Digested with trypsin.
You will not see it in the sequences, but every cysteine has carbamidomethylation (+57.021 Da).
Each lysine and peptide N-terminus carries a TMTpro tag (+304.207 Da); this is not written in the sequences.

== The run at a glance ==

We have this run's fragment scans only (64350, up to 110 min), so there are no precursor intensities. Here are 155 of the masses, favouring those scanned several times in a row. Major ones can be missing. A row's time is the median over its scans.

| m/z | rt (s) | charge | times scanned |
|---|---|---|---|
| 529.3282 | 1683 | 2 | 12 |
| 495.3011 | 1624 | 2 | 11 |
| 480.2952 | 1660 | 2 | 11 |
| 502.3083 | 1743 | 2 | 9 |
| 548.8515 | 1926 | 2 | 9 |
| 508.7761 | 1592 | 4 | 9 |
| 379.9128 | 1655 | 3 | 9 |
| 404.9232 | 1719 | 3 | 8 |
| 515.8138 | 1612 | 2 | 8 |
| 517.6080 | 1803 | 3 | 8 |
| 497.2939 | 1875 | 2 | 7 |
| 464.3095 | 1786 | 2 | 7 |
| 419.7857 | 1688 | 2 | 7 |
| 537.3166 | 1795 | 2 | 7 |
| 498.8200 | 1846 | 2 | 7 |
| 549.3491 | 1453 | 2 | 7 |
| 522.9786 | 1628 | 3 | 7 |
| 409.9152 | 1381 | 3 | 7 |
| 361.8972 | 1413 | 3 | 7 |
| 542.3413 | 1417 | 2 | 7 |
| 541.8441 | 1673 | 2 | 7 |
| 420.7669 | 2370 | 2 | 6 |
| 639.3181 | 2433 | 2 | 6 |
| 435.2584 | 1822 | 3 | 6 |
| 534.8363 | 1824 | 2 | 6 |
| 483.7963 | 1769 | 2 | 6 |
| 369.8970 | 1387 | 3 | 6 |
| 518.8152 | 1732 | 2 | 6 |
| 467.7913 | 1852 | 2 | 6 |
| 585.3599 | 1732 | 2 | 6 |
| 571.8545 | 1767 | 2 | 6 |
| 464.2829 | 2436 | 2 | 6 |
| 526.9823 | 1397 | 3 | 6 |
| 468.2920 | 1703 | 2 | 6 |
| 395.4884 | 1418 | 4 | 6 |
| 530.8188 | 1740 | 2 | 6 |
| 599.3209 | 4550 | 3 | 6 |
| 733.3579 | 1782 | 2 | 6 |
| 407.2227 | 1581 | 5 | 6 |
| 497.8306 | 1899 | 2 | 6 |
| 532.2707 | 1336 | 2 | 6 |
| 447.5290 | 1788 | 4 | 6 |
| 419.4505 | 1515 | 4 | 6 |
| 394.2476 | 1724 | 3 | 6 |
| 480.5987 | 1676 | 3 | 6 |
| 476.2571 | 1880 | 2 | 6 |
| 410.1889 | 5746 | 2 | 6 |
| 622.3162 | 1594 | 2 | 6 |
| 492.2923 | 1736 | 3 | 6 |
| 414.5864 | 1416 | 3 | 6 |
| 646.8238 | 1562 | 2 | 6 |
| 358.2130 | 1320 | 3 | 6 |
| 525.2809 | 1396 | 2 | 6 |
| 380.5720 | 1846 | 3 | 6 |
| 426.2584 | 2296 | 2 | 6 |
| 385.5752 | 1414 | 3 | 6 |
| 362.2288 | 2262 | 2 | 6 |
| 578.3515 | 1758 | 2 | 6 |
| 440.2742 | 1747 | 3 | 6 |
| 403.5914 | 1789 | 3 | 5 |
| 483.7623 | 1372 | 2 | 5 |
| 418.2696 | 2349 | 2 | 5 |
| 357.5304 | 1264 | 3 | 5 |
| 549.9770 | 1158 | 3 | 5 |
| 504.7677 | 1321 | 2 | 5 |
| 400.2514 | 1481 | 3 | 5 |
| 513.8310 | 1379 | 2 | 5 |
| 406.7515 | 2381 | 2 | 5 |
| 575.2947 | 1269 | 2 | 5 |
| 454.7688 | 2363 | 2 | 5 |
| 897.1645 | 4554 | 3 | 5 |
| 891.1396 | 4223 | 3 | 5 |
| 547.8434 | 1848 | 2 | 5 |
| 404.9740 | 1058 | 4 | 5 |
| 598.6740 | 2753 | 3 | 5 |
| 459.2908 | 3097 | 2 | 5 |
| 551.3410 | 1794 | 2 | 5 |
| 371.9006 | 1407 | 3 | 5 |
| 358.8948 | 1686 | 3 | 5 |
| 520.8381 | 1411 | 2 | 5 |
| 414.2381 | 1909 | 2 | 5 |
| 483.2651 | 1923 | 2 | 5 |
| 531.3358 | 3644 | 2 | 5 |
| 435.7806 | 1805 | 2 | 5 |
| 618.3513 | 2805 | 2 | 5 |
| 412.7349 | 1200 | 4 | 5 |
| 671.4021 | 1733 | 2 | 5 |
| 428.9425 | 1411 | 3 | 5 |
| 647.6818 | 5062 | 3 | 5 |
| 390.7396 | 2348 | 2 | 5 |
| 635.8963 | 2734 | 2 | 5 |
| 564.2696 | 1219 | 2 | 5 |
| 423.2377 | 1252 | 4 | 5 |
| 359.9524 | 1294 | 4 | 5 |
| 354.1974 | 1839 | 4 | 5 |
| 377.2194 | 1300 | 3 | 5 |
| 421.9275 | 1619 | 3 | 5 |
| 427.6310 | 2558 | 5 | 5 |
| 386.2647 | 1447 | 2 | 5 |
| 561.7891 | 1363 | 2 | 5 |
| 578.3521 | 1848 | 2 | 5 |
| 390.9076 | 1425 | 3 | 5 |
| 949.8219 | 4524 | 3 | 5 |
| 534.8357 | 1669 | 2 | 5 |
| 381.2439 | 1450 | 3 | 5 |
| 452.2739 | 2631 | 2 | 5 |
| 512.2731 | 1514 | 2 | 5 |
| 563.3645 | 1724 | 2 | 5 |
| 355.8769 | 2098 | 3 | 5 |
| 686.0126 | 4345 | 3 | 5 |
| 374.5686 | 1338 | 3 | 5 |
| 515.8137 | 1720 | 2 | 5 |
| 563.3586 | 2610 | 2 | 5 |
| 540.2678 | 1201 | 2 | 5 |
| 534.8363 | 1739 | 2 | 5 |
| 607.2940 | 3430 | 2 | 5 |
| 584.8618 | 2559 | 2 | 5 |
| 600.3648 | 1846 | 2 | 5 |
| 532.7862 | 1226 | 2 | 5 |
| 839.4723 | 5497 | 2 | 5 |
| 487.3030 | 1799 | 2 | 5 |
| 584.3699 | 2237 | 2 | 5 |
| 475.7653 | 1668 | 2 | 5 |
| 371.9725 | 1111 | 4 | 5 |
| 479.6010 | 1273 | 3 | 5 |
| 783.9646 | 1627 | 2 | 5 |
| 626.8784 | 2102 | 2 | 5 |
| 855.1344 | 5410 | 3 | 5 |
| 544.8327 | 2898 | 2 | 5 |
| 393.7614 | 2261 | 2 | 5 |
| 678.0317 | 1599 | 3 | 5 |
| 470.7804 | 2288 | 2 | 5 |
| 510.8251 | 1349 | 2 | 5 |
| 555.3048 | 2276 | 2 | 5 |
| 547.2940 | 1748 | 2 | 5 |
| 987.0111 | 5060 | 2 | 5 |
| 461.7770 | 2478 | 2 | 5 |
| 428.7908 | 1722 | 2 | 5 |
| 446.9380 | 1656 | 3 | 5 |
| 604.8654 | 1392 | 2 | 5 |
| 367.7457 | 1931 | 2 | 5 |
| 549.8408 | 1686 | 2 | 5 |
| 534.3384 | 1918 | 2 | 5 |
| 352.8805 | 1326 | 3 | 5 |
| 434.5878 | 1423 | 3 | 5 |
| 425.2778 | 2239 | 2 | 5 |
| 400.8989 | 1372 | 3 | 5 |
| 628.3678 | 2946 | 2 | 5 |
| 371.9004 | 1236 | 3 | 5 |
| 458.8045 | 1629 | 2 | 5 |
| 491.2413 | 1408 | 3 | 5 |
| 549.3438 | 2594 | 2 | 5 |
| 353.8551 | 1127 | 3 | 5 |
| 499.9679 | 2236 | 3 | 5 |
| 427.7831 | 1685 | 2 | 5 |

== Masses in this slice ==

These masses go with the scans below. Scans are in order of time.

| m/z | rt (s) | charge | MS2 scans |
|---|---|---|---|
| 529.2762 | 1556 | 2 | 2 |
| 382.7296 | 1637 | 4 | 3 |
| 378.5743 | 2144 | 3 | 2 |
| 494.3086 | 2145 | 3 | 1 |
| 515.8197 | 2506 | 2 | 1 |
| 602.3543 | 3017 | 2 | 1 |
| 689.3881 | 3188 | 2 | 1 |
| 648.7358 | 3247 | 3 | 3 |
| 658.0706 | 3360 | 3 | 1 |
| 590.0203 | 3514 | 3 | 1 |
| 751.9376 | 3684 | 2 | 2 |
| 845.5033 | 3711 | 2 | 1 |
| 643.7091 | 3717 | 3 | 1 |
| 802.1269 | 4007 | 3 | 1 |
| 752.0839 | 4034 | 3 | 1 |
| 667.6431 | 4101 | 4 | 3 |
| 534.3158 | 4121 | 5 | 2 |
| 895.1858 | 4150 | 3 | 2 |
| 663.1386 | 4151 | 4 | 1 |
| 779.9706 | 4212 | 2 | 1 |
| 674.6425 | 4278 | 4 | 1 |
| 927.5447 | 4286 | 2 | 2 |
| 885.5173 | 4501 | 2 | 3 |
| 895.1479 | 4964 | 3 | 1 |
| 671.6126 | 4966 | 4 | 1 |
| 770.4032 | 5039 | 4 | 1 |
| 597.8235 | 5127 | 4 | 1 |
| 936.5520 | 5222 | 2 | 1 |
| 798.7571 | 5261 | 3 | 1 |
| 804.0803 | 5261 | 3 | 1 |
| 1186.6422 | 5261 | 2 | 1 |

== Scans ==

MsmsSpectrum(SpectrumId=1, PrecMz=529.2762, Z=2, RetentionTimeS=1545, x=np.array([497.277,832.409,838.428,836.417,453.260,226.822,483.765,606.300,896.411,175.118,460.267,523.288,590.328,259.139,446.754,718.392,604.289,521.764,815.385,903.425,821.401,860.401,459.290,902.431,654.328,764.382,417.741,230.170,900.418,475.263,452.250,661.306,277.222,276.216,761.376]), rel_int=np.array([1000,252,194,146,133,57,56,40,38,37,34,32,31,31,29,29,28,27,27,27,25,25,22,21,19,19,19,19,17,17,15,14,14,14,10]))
Labelled peaks: {"y1": 175.118, "y5": 475.263, "y6": 606.300, "b1": 452.250, "b3": 654.328, "b3-CH4SO": 590.328, "precursor-CH4SO++": 497.277}
Putative peptide: M[+15.9949]MAASAR - high

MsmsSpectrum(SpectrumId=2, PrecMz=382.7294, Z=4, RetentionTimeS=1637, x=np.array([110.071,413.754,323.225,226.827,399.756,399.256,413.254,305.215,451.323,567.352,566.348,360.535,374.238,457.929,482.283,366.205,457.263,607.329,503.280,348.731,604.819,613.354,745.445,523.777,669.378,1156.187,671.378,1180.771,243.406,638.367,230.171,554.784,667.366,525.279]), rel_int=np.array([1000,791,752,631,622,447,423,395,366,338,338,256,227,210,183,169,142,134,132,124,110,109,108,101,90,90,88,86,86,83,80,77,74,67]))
Labelled peaks: none made
Putative peptide: unidentified

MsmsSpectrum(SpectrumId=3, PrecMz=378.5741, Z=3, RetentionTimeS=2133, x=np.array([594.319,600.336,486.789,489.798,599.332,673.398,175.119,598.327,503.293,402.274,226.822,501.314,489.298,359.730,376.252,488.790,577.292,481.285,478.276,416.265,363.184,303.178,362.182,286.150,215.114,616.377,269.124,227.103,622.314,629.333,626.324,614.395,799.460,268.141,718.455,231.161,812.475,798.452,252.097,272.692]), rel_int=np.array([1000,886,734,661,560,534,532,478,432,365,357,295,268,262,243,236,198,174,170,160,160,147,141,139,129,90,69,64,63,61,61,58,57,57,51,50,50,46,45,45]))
Labelled peaks: {"y1": 175.119, "y2": 303.178, "y3": 416.265, "y4": 503.293, "y5": 616.377, "y6": 673.398, "b1++": 231.161, "b4": 718.455, "b4++": 359.730, "y2-NH3": 286.150, "b2-NH3": 501.314, "b3-NH3": 614.395}
Putative peptide: RGLSIQR - very high

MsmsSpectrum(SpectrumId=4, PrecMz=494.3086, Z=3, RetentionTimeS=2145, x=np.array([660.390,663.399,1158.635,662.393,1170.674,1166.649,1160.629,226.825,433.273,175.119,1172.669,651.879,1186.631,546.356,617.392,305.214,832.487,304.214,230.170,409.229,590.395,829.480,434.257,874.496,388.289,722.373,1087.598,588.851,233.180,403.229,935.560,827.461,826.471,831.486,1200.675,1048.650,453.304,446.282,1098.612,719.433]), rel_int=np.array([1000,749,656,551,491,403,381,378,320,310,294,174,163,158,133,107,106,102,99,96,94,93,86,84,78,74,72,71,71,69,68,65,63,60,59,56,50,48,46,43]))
Labelled peaks: {"y1": 175.119, "y2++": 304.214, "y5": 935.560, "y6": 1048.650, "b1": 433.273, "b2": 546.356, "b3": 617.392, "b5": 874.496, "y2-NH3": 590.395, "y3-NH3": 719.433, "intact tag": 305.214}
Putative peptide: QLAQEKR - moderate

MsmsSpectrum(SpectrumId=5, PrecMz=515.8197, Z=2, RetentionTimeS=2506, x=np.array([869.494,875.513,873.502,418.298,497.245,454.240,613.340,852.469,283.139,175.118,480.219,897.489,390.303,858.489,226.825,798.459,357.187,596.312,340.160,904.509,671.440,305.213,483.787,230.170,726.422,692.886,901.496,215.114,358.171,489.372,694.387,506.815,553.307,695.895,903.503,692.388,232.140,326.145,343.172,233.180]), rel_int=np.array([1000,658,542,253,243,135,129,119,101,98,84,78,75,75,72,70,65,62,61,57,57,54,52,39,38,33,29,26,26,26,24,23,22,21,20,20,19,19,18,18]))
Labelled peaks: {"y1": 175.118, "y2": 232.140, "y6": 613.340, "b1": 418.298, "b4": 671.440, "y2-NH3": 215.114, "y3-NH3": 343.172, "y5-NH3": 497.245, "y6-NH3": 596.312, "a1": 390.303, "a2": 489.372, "precursor-H2O++": 506.815, "int(PGQ)": 283.139, "int(PGQG)": 340.160, "intact tag": 305.213}
Putative peptide: IVPGQGR - high

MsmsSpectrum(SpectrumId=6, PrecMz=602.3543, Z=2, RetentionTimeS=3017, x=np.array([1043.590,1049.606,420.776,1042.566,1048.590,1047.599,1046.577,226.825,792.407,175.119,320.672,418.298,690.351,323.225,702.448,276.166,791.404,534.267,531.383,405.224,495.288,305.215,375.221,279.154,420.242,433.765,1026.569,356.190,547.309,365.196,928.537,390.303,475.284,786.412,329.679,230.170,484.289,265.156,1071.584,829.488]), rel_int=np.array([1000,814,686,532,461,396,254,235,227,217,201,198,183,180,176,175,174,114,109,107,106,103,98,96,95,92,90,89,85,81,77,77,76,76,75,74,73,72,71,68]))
Labelled peaks: {"y1": 175.119, "y2": 276.166, "y7": 786.412, "b1": 418.298, "b2": 531.383, "b4": 702.448, "b6": 928.537, "a1": 390.303, "intact tag": 305.215}
Putative peptide: LIGNPETR - high

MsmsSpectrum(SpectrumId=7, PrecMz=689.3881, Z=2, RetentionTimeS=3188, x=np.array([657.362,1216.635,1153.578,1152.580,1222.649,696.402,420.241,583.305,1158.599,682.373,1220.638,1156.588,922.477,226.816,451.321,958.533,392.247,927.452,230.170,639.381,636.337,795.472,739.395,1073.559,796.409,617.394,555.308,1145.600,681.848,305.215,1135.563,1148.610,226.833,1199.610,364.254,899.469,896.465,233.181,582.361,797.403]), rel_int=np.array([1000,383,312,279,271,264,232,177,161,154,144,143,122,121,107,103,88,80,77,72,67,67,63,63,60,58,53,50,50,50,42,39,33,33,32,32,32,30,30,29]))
Labelled peaks: {"y1": 451.321, "y2": 582.361, "y3": 639.381, "y4": 696.402, "y5": 795.472, "y6": 958.533, "b1": 420.241, "b2": 583.305, "b3": 682.373, "b4": 739.395, "b5": 796.409, "b6": 927.452, "a1": 392.247, "a2": 555.308, "intact tag": 305.215}
Putative peptide: DYVGGMK - very high

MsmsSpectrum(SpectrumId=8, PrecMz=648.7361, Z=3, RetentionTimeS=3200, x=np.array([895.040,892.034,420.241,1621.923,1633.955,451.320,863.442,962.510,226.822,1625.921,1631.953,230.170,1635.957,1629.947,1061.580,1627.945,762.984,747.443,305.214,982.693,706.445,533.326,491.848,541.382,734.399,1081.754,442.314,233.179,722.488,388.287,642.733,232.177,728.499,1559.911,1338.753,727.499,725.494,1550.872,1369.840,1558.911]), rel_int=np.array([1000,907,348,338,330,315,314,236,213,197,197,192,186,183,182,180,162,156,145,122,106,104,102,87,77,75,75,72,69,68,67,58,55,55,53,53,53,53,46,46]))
Labelled peaks: {"y1": 451.320, "y2++": 442.314, "y3": 982.693, "y3++": 491.848, "y4": 1081.754, "y4++": 541.382, "y7++": 706.445, "y8++": 762.984, "b1": 420.241, "b2": 533.326, "b4": 734.399, "b5": 863.442, "b6": 962.510, "b7": 1061.580, "b8++": 747.443, "precursor-H2O+++": 642.733, "intact tag": 305.214}
Putative peptide: DLNSEVVKK - very high

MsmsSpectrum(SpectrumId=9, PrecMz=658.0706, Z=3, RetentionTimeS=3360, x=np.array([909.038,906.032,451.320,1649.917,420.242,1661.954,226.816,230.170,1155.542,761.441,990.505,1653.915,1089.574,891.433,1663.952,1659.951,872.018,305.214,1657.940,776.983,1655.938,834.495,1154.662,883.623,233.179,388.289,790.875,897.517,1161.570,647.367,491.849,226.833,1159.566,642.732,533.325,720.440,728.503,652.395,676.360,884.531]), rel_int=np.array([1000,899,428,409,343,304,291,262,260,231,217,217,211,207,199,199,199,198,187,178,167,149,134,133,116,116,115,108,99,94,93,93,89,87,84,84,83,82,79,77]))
Against scan 8, the neutral mass is about 28.00 Da heavier. Recurring here: that scan's b1, b2, y1 and y3++. Moved by the same mass, divided by the ion's charge: scan 8's b5 to 891.433, b6 to 990.505, b7 to 1089.574, b8++ to 761.441, y7++ to 720.440.
Labelled peaks: {"y1": 451.320, "y2": 883.623, "y3++": 491.849, "y7++": 720.440, "y8++": 776.983, "b1": 420.242, "b2": 533.325, "b3": 647.367, "b5": 891.433, "b6": 990.505, "b7": 1089.574, "b8++": 761.441, "precursor-NH3+++": 652.395, "intact tag": 305.214}
Putative peptide: DLNS[+27.9949]EVVKK - high

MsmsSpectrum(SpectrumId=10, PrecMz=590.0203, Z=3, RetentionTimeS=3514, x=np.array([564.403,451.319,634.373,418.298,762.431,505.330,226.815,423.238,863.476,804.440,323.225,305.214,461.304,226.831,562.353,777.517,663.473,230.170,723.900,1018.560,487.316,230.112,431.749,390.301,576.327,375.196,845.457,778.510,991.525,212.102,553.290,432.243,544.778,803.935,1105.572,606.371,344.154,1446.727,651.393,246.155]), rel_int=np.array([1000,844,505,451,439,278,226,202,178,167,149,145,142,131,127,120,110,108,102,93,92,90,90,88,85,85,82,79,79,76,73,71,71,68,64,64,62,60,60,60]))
Labelled peaks: {"y1": 451.319, "y2": 564.403, "y3": 663.473, "y4": 777.517, "b1": 418.298, "b2": 505.330, "b3": 634.373, "b4": 762.431, "b5": 863.476, "b7": 1105.572, "b2-H2O": 487.316, "a1": 390.301, "a3": 606.371, "int(QT-H2O)": 212.102, "int(QT)": 230.112, "int(TQN)": 344.154, "intact tag": 305.214}
Putative peptide: ISEQTQNVLK - very high

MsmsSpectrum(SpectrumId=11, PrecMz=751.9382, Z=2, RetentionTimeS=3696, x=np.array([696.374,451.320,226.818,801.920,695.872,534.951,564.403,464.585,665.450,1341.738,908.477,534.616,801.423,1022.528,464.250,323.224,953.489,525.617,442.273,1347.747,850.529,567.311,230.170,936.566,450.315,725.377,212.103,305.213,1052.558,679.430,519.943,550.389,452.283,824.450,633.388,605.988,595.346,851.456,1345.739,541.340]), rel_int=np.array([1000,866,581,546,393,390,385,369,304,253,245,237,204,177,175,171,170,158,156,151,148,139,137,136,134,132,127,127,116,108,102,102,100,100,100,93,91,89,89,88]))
Labelled peaks: {"y1": 451.320, "y2": 550.389, "y3": 679.430, "y6": 936.566, "b1": 452.283, "b2": 567.311, "b4": 725.377, "b5": 824.450, "b6": 953.489, "b7": 1052.558, "intact tag": 305.213}
Putative peptide: FDGTVEVK - very high

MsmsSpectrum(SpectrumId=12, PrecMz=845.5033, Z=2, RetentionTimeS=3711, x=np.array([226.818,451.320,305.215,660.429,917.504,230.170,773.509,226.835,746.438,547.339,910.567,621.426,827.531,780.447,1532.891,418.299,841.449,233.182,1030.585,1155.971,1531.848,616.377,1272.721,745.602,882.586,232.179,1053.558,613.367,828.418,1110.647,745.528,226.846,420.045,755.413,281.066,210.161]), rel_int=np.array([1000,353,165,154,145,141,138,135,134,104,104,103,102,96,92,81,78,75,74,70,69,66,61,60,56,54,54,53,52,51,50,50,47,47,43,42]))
Labelled peaks: {"y1": 451.320, "y4": 780.447, "y5": 917.504, "y6": 1030.585, "y8": 1272.721, "b1": 418.299, "b2": 547.339, "b3": 660.429, "b4": 773.509, "b5": 910.567, "b7": 1110.647, "intact tag": 305.215}
Putative peptide: LEIIHAEEK - very high

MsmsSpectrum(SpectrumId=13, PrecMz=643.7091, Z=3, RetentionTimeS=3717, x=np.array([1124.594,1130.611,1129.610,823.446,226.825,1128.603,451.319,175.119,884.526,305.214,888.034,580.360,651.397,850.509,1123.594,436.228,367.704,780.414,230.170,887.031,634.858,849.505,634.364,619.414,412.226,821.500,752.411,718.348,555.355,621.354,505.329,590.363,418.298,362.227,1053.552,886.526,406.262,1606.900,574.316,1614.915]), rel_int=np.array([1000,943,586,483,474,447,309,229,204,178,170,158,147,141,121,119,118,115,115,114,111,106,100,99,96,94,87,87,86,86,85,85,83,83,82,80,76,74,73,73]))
Labelled peaks: {"y1": 451.319, "y2": 580.360, "y3": 651.397, "y5": 821.500, "b1": 406.262, "b5": 752.411, "b6": 823.446, "intact tag": 305.214}
Putative peptide: TTSSAAIATGLAQ[+0.9840]K - very high

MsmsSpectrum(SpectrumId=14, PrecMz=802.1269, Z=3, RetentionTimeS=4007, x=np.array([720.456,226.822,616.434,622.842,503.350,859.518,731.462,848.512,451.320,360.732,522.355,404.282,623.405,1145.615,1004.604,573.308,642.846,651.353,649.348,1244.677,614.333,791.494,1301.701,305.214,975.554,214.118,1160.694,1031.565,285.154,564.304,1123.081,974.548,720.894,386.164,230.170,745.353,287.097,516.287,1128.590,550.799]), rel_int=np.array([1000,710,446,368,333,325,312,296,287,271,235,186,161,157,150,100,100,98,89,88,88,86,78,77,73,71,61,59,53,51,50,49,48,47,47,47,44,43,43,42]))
Labelled peaks: {"y1": 451.320, "y2": 522.355, "y3": 623.405, "y4": 720.456, "y4++": 360.732, "y5": 791.494, "y6": 848.512, "y8": 1004.604, "y10": 1160.694, "b1": 404.282, "b2": 503.350, "b3": 616.434, "b4": 731.462, "b5": 859.518, "b6": 974.548, "b7": 1031.565, "b8": 1145.615, "b9": 1244.677, "b10": 1301.701, "b8-NH3": 1128.590, "int(NV)": 214.118, "int(GVGA)": 285.154, "int(N[+0.9840]GN)": 287.097, "int(N[+0.9840]GNV)": 386.164, "intact tag": 305.214}
Putative peptide: VVIDQN[+0.9840]GNVGVGVGAPTAK - very high

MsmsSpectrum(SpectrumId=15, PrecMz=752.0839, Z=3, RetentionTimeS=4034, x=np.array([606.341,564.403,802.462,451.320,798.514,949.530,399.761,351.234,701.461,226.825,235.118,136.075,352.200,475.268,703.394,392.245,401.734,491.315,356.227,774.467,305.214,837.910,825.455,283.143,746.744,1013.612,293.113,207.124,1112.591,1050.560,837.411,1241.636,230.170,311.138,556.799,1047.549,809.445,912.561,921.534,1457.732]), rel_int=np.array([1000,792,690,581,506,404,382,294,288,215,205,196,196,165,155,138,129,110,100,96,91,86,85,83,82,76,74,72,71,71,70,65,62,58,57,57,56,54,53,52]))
Labelled peaks: {"y1": 451.320, "y2": 564.403, "y3": 701.461, "y3++": 351.234, "y4": 798.514, "y4++": 399.761, "y5": 912.561, "y6": 1013.612, "b1": 392.245, "b2": 491.315, "b3": 606.341, "b4": 703.394, "b5": 802.462, "b6": 949.530, "b7": 1112.591, "b8": 1241.636, "b12-NH3++": 837.411, "a5": 774.467, "a6": 921.534, "int(PH-CO)": 207.124, "int(PH)": 235.118, "int(FY-CO)": 283.143, "int(YE)": 293.113, "int(FY)": 311.138, "Y immonium": 136.075, "intact tag": 305.214, "b12-NH3++ isotope": 837.910}
Putative peptide: SVDPVFYETNPHLK - very high

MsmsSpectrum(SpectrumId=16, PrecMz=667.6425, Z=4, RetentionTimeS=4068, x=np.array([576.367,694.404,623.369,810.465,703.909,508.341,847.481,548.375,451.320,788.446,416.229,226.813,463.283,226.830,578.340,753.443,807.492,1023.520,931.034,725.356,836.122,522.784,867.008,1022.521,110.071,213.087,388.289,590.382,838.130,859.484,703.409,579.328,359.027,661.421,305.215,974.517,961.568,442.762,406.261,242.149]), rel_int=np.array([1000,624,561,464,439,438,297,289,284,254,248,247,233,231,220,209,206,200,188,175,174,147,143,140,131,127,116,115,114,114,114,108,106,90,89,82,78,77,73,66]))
Labelled peaks: {"y1": 451.320, "y2": 508.341, "y3": 623.369, "y4": 694.404, "y5": 807.492, "b1": 406.261, "b2": 463.283, "b3": 576.367, "b5": 788.446, "b6": 859.484, "b7": 974.517, "b8++": 703.909, "b9++": 753.443, "b10++": 810.465, "b11++": 867.008, "b12++": 931.034, "a3": 548.375, "int(PD)": 213.087, "int(IQ)": 242.149, "intact tag": 305.215}
Putative peptide: TGIPDADKVNIQIADGK - very high

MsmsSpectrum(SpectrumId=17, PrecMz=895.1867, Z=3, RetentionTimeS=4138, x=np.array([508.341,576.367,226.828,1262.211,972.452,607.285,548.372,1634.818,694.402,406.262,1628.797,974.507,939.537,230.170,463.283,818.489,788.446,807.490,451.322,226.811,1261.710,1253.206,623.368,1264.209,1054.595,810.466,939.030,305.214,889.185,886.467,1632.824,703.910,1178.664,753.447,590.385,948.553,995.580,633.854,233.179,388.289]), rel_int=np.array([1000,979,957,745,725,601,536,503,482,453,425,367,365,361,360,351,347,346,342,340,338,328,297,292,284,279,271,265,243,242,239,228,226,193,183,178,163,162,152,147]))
Labelled peaks: none made
Putative peptide: unassigned

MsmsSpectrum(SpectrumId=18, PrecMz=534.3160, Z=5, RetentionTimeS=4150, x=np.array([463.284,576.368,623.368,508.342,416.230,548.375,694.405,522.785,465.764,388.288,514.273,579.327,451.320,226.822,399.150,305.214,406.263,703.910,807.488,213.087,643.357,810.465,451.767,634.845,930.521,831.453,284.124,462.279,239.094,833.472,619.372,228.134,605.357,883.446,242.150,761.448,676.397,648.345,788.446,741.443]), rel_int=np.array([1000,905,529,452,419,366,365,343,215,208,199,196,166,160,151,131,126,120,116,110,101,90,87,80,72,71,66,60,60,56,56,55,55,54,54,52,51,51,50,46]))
The same neutral mass as scan 16, at another charge. The peaks in common include that scan's b5, b8++, b10++, y1, y2, y3, y4 and y5.
Labelled peaks: {"y1": 451.320, "y2": 508.342, "y3": 623.368, "y4": 694.405, "y5": 807.488, "b1": 406.263, "b2": 463.284, "b3": 576.368, "b5": 788.446, "b8++": 703.910, "b10++": 810.465, "y3-H2O": 605.357, "y4-H2O": 676.397, "a3": 548.375, "int(PD)": 213.087, "int(NI)": 228.134, "int(IQ)": 242.150, "int(PDA)": 284.124, "int(PDAD)": 399.150, "int(ADK)": 619.372, "int(DKVN)": 761.448, "int(PDADK)": 831.453, "int(PDADKV)": 930.521, "intact tag": 305.214}
Putative peptide: TGIPDADKVNIQIADGK - very high

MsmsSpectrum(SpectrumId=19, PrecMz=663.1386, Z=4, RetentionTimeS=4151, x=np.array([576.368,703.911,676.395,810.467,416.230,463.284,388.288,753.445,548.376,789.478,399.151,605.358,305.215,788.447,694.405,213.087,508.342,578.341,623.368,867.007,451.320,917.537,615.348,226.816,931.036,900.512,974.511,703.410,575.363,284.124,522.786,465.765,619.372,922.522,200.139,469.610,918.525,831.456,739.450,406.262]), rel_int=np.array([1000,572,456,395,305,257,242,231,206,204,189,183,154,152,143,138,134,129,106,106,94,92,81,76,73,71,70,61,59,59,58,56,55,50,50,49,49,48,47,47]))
Labelled peaks: none made
Putative peptide: none found

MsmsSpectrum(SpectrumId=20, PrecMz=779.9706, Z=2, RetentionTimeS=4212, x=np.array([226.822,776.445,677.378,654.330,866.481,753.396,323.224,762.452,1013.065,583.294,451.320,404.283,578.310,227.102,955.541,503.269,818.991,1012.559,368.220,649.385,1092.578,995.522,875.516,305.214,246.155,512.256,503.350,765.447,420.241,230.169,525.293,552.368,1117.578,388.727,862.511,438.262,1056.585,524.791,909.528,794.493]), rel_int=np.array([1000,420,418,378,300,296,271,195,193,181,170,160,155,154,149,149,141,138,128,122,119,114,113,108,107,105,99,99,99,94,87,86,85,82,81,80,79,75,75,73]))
Labelled peaks: {"y1": 451.320, "y2": 552.368, "y4": 794.493, "y5": 909.528, "y6": 1056.585, "b1": 404.283, "b2": 503.350, "b4": 765.447, "intact tag": 305.214}
Putative peptide: VVFN[+0.9840]EITK - high

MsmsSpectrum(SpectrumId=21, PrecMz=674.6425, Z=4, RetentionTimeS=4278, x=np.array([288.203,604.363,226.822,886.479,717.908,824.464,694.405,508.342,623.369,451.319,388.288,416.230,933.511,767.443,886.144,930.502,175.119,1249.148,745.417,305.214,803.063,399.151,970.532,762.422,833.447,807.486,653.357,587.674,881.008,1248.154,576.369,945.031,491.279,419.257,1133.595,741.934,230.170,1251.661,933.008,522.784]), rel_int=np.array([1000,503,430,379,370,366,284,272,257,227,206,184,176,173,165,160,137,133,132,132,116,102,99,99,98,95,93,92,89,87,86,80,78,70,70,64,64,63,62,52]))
Relative to scan 18, the neutral mass is about 28.00 Da heavier. Recurring here: that scan's y1, y2, y3, y4 and y5. Moved by the same mass, divided by the ion's charge: that scan's b2 to 491.279, b3 to 604.363, b8++ to 717.908, b10++ to 824.464.
Labelled peaks: {"y1": 451.319, "y2": 508.342, "y3": 623.369, "y4": 694.405, "y5": 807.486, "b2": 491.279, "b3": 604.363, "b8++": 717.908, "b9++": 767.443, "b10++": 824.464, "b11++": 881.008, "b12++": 945.031, "a3": 576.369, "int(PDAD)": 399.151, "intact tag": 305.214}
Putative peptide: T[+27.9949]GIPDADKVNIQIADGK - high

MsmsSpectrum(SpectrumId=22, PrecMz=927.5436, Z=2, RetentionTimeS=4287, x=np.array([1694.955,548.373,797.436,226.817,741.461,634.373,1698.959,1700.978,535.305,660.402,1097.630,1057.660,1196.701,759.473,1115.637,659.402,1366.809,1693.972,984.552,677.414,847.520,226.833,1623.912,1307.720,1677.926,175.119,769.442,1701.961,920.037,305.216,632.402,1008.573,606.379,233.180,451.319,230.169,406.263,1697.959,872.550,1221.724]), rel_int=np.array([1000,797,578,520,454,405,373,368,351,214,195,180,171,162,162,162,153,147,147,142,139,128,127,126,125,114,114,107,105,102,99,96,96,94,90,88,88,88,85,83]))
Labelled peaks: {"y1": 451.319, "y2": 548.373, "y3": 677.414, "y5": 847.520, "y7": 1057.660, "y9++": 660.402, "b1": 406.263, "b2": 535.305, "b3": 634.373, "b4": 797.436, "y3-H2O": 659.402, "a3": 606.379, "a4": 769.442, "intact tag": 305.216}
Putative peptide: TEVYPIGIEPK - very high

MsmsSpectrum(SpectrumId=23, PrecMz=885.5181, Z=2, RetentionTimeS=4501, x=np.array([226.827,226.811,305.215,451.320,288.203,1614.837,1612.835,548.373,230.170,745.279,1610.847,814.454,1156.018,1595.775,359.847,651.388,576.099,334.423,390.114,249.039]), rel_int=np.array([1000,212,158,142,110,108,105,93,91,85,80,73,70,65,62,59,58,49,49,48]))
Labelled peaks: none made
Putative peptide: no peptide assigned

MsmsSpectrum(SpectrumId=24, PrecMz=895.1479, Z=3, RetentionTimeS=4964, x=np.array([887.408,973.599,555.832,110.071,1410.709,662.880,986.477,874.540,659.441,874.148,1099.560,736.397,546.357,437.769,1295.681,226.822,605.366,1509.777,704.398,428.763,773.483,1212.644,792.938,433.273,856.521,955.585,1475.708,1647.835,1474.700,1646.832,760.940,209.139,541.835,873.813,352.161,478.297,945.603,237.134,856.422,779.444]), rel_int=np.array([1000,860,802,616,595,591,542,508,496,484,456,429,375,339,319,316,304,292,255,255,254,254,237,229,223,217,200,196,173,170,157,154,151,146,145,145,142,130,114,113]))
Labelled peaks: {"y7": 887.408, "y8": 986.477, "y9": 1099.560, "y10": 1212.644, "y12": 1474.700, "b1": 433.273, "b2": 546.357, "b3": 659.441, "b4": 773.483, "b6": 973.599, "b7++": 555.832, "b8++": 605.366, "b9++": 662.880, "b10++": 736.397, "b11++": 792.938, "y11-CH4SO": 1295.681, "y12-CH4SO": 1410.709, "y13-CH4SO": 1509.777, "y14-CH4SO": 1646.832, "b5-H2O": 856.521, "b6-H2O": 955.585, "a6": 945.603, "precursor-CH4SO+++": 873.813, "int(VH-CO)": 209.139, "int(VH)": 237.134, "int(HVD)": 352.161, "H immonium": 110.071, "y12 isotope": 1475.708, "y14-CH4SO isotope": 1647.835}
Putative peptide: QLINTVHVDM[+15.9949]LIVPLRDEEE - very high

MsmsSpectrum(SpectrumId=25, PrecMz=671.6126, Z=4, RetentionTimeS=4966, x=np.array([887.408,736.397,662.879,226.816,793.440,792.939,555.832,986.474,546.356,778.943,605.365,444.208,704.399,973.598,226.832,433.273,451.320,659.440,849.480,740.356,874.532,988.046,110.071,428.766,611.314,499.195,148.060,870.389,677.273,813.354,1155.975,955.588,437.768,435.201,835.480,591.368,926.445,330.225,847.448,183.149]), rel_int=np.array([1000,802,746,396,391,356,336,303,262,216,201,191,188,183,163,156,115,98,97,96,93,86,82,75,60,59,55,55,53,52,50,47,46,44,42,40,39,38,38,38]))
The same neutral mass as scan 24, at another charge and at about the same time. Shared peaks include that scan's b6, b7++, b8++, b9++, b10++, b11++, y7 and y8.
Labelled peaks: {"y1": 148.060, "y5": 677.273, "y7": 887.408, "y7++": 444.208, "y8": 986.474, "b1": 433.273, "b2": 546.356, "b3": 659.440, "b5": 874.532, "b6": 973.598, "b7++": 555.832, "b8++": 605.365, "b9++": 662.879, "b10++": 736.397, "b11++": 792.939, "b12++": 849.480, "y7-NH3": 870.389, "y7-H2O++": 435.201, "b6-H2O": 955.588, "int(HVDM[+15.9949])": 499.195, "int(PLRDE)": 611.314, "int(PLRDEE)": 740.356, "H immonium": 110.071, "b11++ isotope": 793.440}
Putative peptide: QLINTVHVDM[+15.9949]LIVPLRDEEE - very high

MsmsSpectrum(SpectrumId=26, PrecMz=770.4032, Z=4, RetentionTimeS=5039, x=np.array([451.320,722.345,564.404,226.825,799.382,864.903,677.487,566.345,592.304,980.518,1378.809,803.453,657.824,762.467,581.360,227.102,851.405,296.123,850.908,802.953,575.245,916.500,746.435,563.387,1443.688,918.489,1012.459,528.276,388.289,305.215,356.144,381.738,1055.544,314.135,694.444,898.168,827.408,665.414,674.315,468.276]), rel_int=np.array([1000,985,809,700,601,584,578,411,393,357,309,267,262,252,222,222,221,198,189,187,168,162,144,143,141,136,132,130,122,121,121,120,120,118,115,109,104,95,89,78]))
Labelled peaks: {"y1": 451.320, "y2": 564.404, "y3": 677.487, "b4": 746.435, "b5": 803.453, "b6": 918.489, "b7": 1055.544, "b7++": 528.276, "b8++": 592.304, "b9++": 657.824, "b10": 1443.688, "b10++": 722.345, "b12++": 799.382, "b13++": 864.903, "b16-H2O++": 1012.459, "int(EP)": 227.102, "int(PES-H2O)": 296.123, "int(PES)": 314.135, "int(PESFN)": 575.245, "int(PESFNV)": 674.315, "intact tag": 305.215}
Putative peptide: NIVDGN[+0.9840]HQMEPGMPESFNVLLK - very high

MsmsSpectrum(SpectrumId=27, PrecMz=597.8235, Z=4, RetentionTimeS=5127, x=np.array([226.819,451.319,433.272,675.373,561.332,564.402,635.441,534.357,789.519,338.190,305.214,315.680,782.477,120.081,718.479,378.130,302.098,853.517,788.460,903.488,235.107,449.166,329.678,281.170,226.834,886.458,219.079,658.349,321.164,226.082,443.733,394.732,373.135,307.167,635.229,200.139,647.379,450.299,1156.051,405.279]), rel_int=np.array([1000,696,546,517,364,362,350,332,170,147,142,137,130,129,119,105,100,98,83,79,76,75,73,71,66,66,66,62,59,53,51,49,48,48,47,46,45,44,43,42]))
Labelled peaks: {"y1": 451.319, "y2": 564.402, "y3": 635.441, "y4": 782.477, "y5": 853.517, "b1": 433.272, "b2": 561.332, "b3": 675.373, "b4": 788.460, "b5": 903.488, "y4-CH4SO": 718.479, "y5-CH4SO": 789.519, "b3-NH3": 658.349, "b5-NH3": 886.458, "a1": 405.279, "a3": 647.379, "int(AM[+15.9949])": 219.079, "int(DAD)": 302.098, "int(DADA)": 373.135, "int(DFD)": 378.130, "int(DFDA)": 449.166, "F immonium": 120.081, "intact tag": 305.214}
Putative peptide: QQNIDFDADALAM[+15.9949]ALK - very high

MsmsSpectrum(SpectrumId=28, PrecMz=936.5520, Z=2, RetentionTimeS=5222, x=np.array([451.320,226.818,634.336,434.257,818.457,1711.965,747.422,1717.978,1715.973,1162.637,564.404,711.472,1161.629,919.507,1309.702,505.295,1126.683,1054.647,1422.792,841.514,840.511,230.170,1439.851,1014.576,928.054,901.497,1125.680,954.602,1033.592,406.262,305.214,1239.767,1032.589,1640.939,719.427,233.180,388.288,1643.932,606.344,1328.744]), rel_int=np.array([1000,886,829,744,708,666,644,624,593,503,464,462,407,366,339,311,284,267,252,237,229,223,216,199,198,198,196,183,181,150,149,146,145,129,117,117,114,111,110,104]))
Labelled peaks: {"y1": 451.320, "y2": 564.404, "y3": 711.472, "y4": 840.511, "y6": 1054.647, "y7": 1125.680, "b1": 434.257, "b2": 505.295, "b3": 634.336, "b4": 747.422, "b5": 818.457, "b6": 919.507, "b7": 1032.589, "b8": 1161.629, "b6-H2O": 901.497, "b7-H2O": 1014.576, "a1": 406.262, "a3": 606.344, "a4": 719.427, "intact tag": 305.214, "y4 isotope": 841.514, "b7 isotope": 1033.592, "b8 isotope": 1162.637}
Putative peptide: EAELATLEFLK - very high

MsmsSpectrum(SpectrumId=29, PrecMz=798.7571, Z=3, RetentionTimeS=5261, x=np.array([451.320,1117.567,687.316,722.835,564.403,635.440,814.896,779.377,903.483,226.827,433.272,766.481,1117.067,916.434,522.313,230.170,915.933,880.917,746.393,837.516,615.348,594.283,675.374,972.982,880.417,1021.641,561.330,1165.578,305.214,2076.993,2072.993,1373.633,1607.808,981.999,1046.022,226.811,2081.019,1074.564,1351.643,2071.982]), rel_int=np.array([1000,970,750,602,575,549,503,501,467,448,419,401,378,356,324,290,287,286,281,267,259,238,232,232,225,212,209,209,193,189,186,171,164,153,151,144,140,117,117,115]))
Labelled peaks: none made
Putative peptide: unassigned

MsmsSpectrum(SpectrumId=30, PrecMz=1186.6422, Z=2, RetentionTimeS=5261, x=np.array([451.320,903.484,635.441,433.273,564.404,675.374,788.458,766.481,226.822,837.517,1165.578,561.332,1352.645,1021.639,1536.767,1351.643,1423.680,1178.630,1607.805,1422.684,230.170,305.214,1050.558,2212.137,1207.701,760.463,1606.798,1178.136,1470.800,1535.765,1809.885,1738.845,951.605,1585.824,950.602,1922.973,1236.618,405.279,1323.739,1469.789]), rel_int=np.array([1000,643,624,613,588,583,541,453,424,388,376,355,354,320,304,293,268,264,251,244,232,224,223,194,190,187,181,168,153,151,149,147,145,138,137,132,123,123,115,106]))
Against scan 27, the neutral mass is about 16.00 Da lighter. Recurring here: scan 27's b1, b2, b3, b4, b5, y1, y2 and y3. Moved by the same mass: that scan's y4 to 766.481, y5 to 837.517.
Labelled peaks: {"y1": 451.320, "y2": 564.404, "y3": 635.441, "y4": 766.481, "y5": 837.517, "y6": 950.602, "y7": 1021.639, "y9": 1207.701, "y11": 1469.789, "b1": 433.273, "b2": 561.332, "b3": 675.374, "b4": 788.458, "b5": 903.484, "b6": 1050.558, "b7": 1165.578, "b8": 1236.618, "b9": 1351.643, "b10": 1422.684, "b11": 1535.765, "b12": 1606.798, "y15-NH3": 1922.973, "a1": 405.279, "a4": 760.463, "precursor-NH3++": 1178.136, "intact tag": 305.214, "y6 isotope": 951.605, "precursor-NH3++ isotope": 1178.630, "b9 isotope": 1352.645, "b10 isotope": 1423.680, "y11 isotope": 1470.800, "b12 isotope": 1607.805}
Putative peptide: QQNIDFDADALAMALK - very high

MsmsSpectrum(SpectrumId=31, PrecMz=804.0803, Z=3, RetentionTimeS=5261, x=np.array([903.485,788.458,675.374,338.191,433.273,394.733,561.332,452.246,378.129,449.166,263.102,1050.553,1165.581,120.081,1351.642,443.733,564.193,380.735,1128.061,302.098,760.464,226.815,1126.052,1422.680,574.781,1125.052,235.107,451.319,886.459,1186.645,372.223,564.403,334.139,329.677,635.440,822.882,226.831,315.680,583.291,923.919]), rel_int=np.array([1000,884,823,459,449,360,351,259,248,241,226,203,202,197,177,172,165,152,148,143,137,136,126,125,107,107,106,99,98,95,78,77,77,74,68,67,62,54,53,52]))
Labelled peaks: none made
Putative peptide: unidentified

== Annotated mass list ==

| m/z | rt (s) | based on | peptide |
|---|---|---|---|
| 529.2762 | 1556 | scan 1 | M[+15.9949]MAASAR |
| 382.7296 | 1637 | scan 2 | unknown |
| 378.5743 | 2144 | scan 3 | RGLSIQR |
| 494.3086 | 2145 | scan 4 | QLAQEKR (uncertain) |
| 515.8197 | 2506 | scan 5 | IVPGQGR |
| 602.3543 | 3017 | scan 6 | LIGNPETR |
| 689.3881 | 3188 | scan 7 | DYVGGMK |
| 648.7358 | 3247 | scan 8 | DLNSEVVKK |
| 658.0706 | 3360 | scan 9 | DLNS[+27.9949]EVVKK |
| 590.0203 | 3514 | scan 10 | ISEQTQNVLK |
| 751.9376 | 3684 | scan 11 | FDGTVEVK |
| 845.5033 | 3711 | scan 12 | LEIIHAEEK |
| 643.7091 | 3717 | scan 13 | TTSSAAIATGLAQ[+0.9840]K |
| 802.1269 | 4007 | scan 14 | VVIDQN[+0.9840]GNVGVGVGAPTAK |
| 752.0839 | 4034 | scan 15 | SVDPVFYETNPHLK |
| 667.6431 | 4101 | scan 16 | TGIPDADKVNIQIADGK |
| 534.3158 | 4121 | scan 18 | TGIPDADKVNIQIADGK |
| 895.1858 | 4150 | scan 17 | unknown |
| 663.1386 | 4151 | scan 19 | unknown |
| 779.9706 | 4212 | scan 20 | VVFN[+0.9840]EITK |
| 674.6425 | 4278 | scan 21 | T[+27.9949]GIPDADKVNIQIADGK |
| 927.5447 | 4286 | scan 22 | TEVYPIGIEPK |
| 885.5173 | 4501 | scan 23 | unknown |
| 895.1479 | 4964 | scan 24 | QLINTVHVDM[+15.9949]LIVPLRDEEE |
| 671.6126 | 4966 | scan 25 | QLINTVHVDM[+15.9949]LIVPLRDEEE |
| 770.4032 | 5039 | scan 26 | NIVDGN[+0.9840]HQMEPGMPESFNVLLK |
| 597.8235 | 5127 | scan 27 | QQNIDFDADALAM[+15.9949]ALK |
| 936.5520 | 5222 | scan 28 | EAELATLEFLK |
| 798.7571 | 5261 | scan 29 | unknown |
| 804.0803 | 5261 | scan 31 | unknown |
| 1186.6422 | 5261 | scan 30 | QQNIDFDADALAMALK |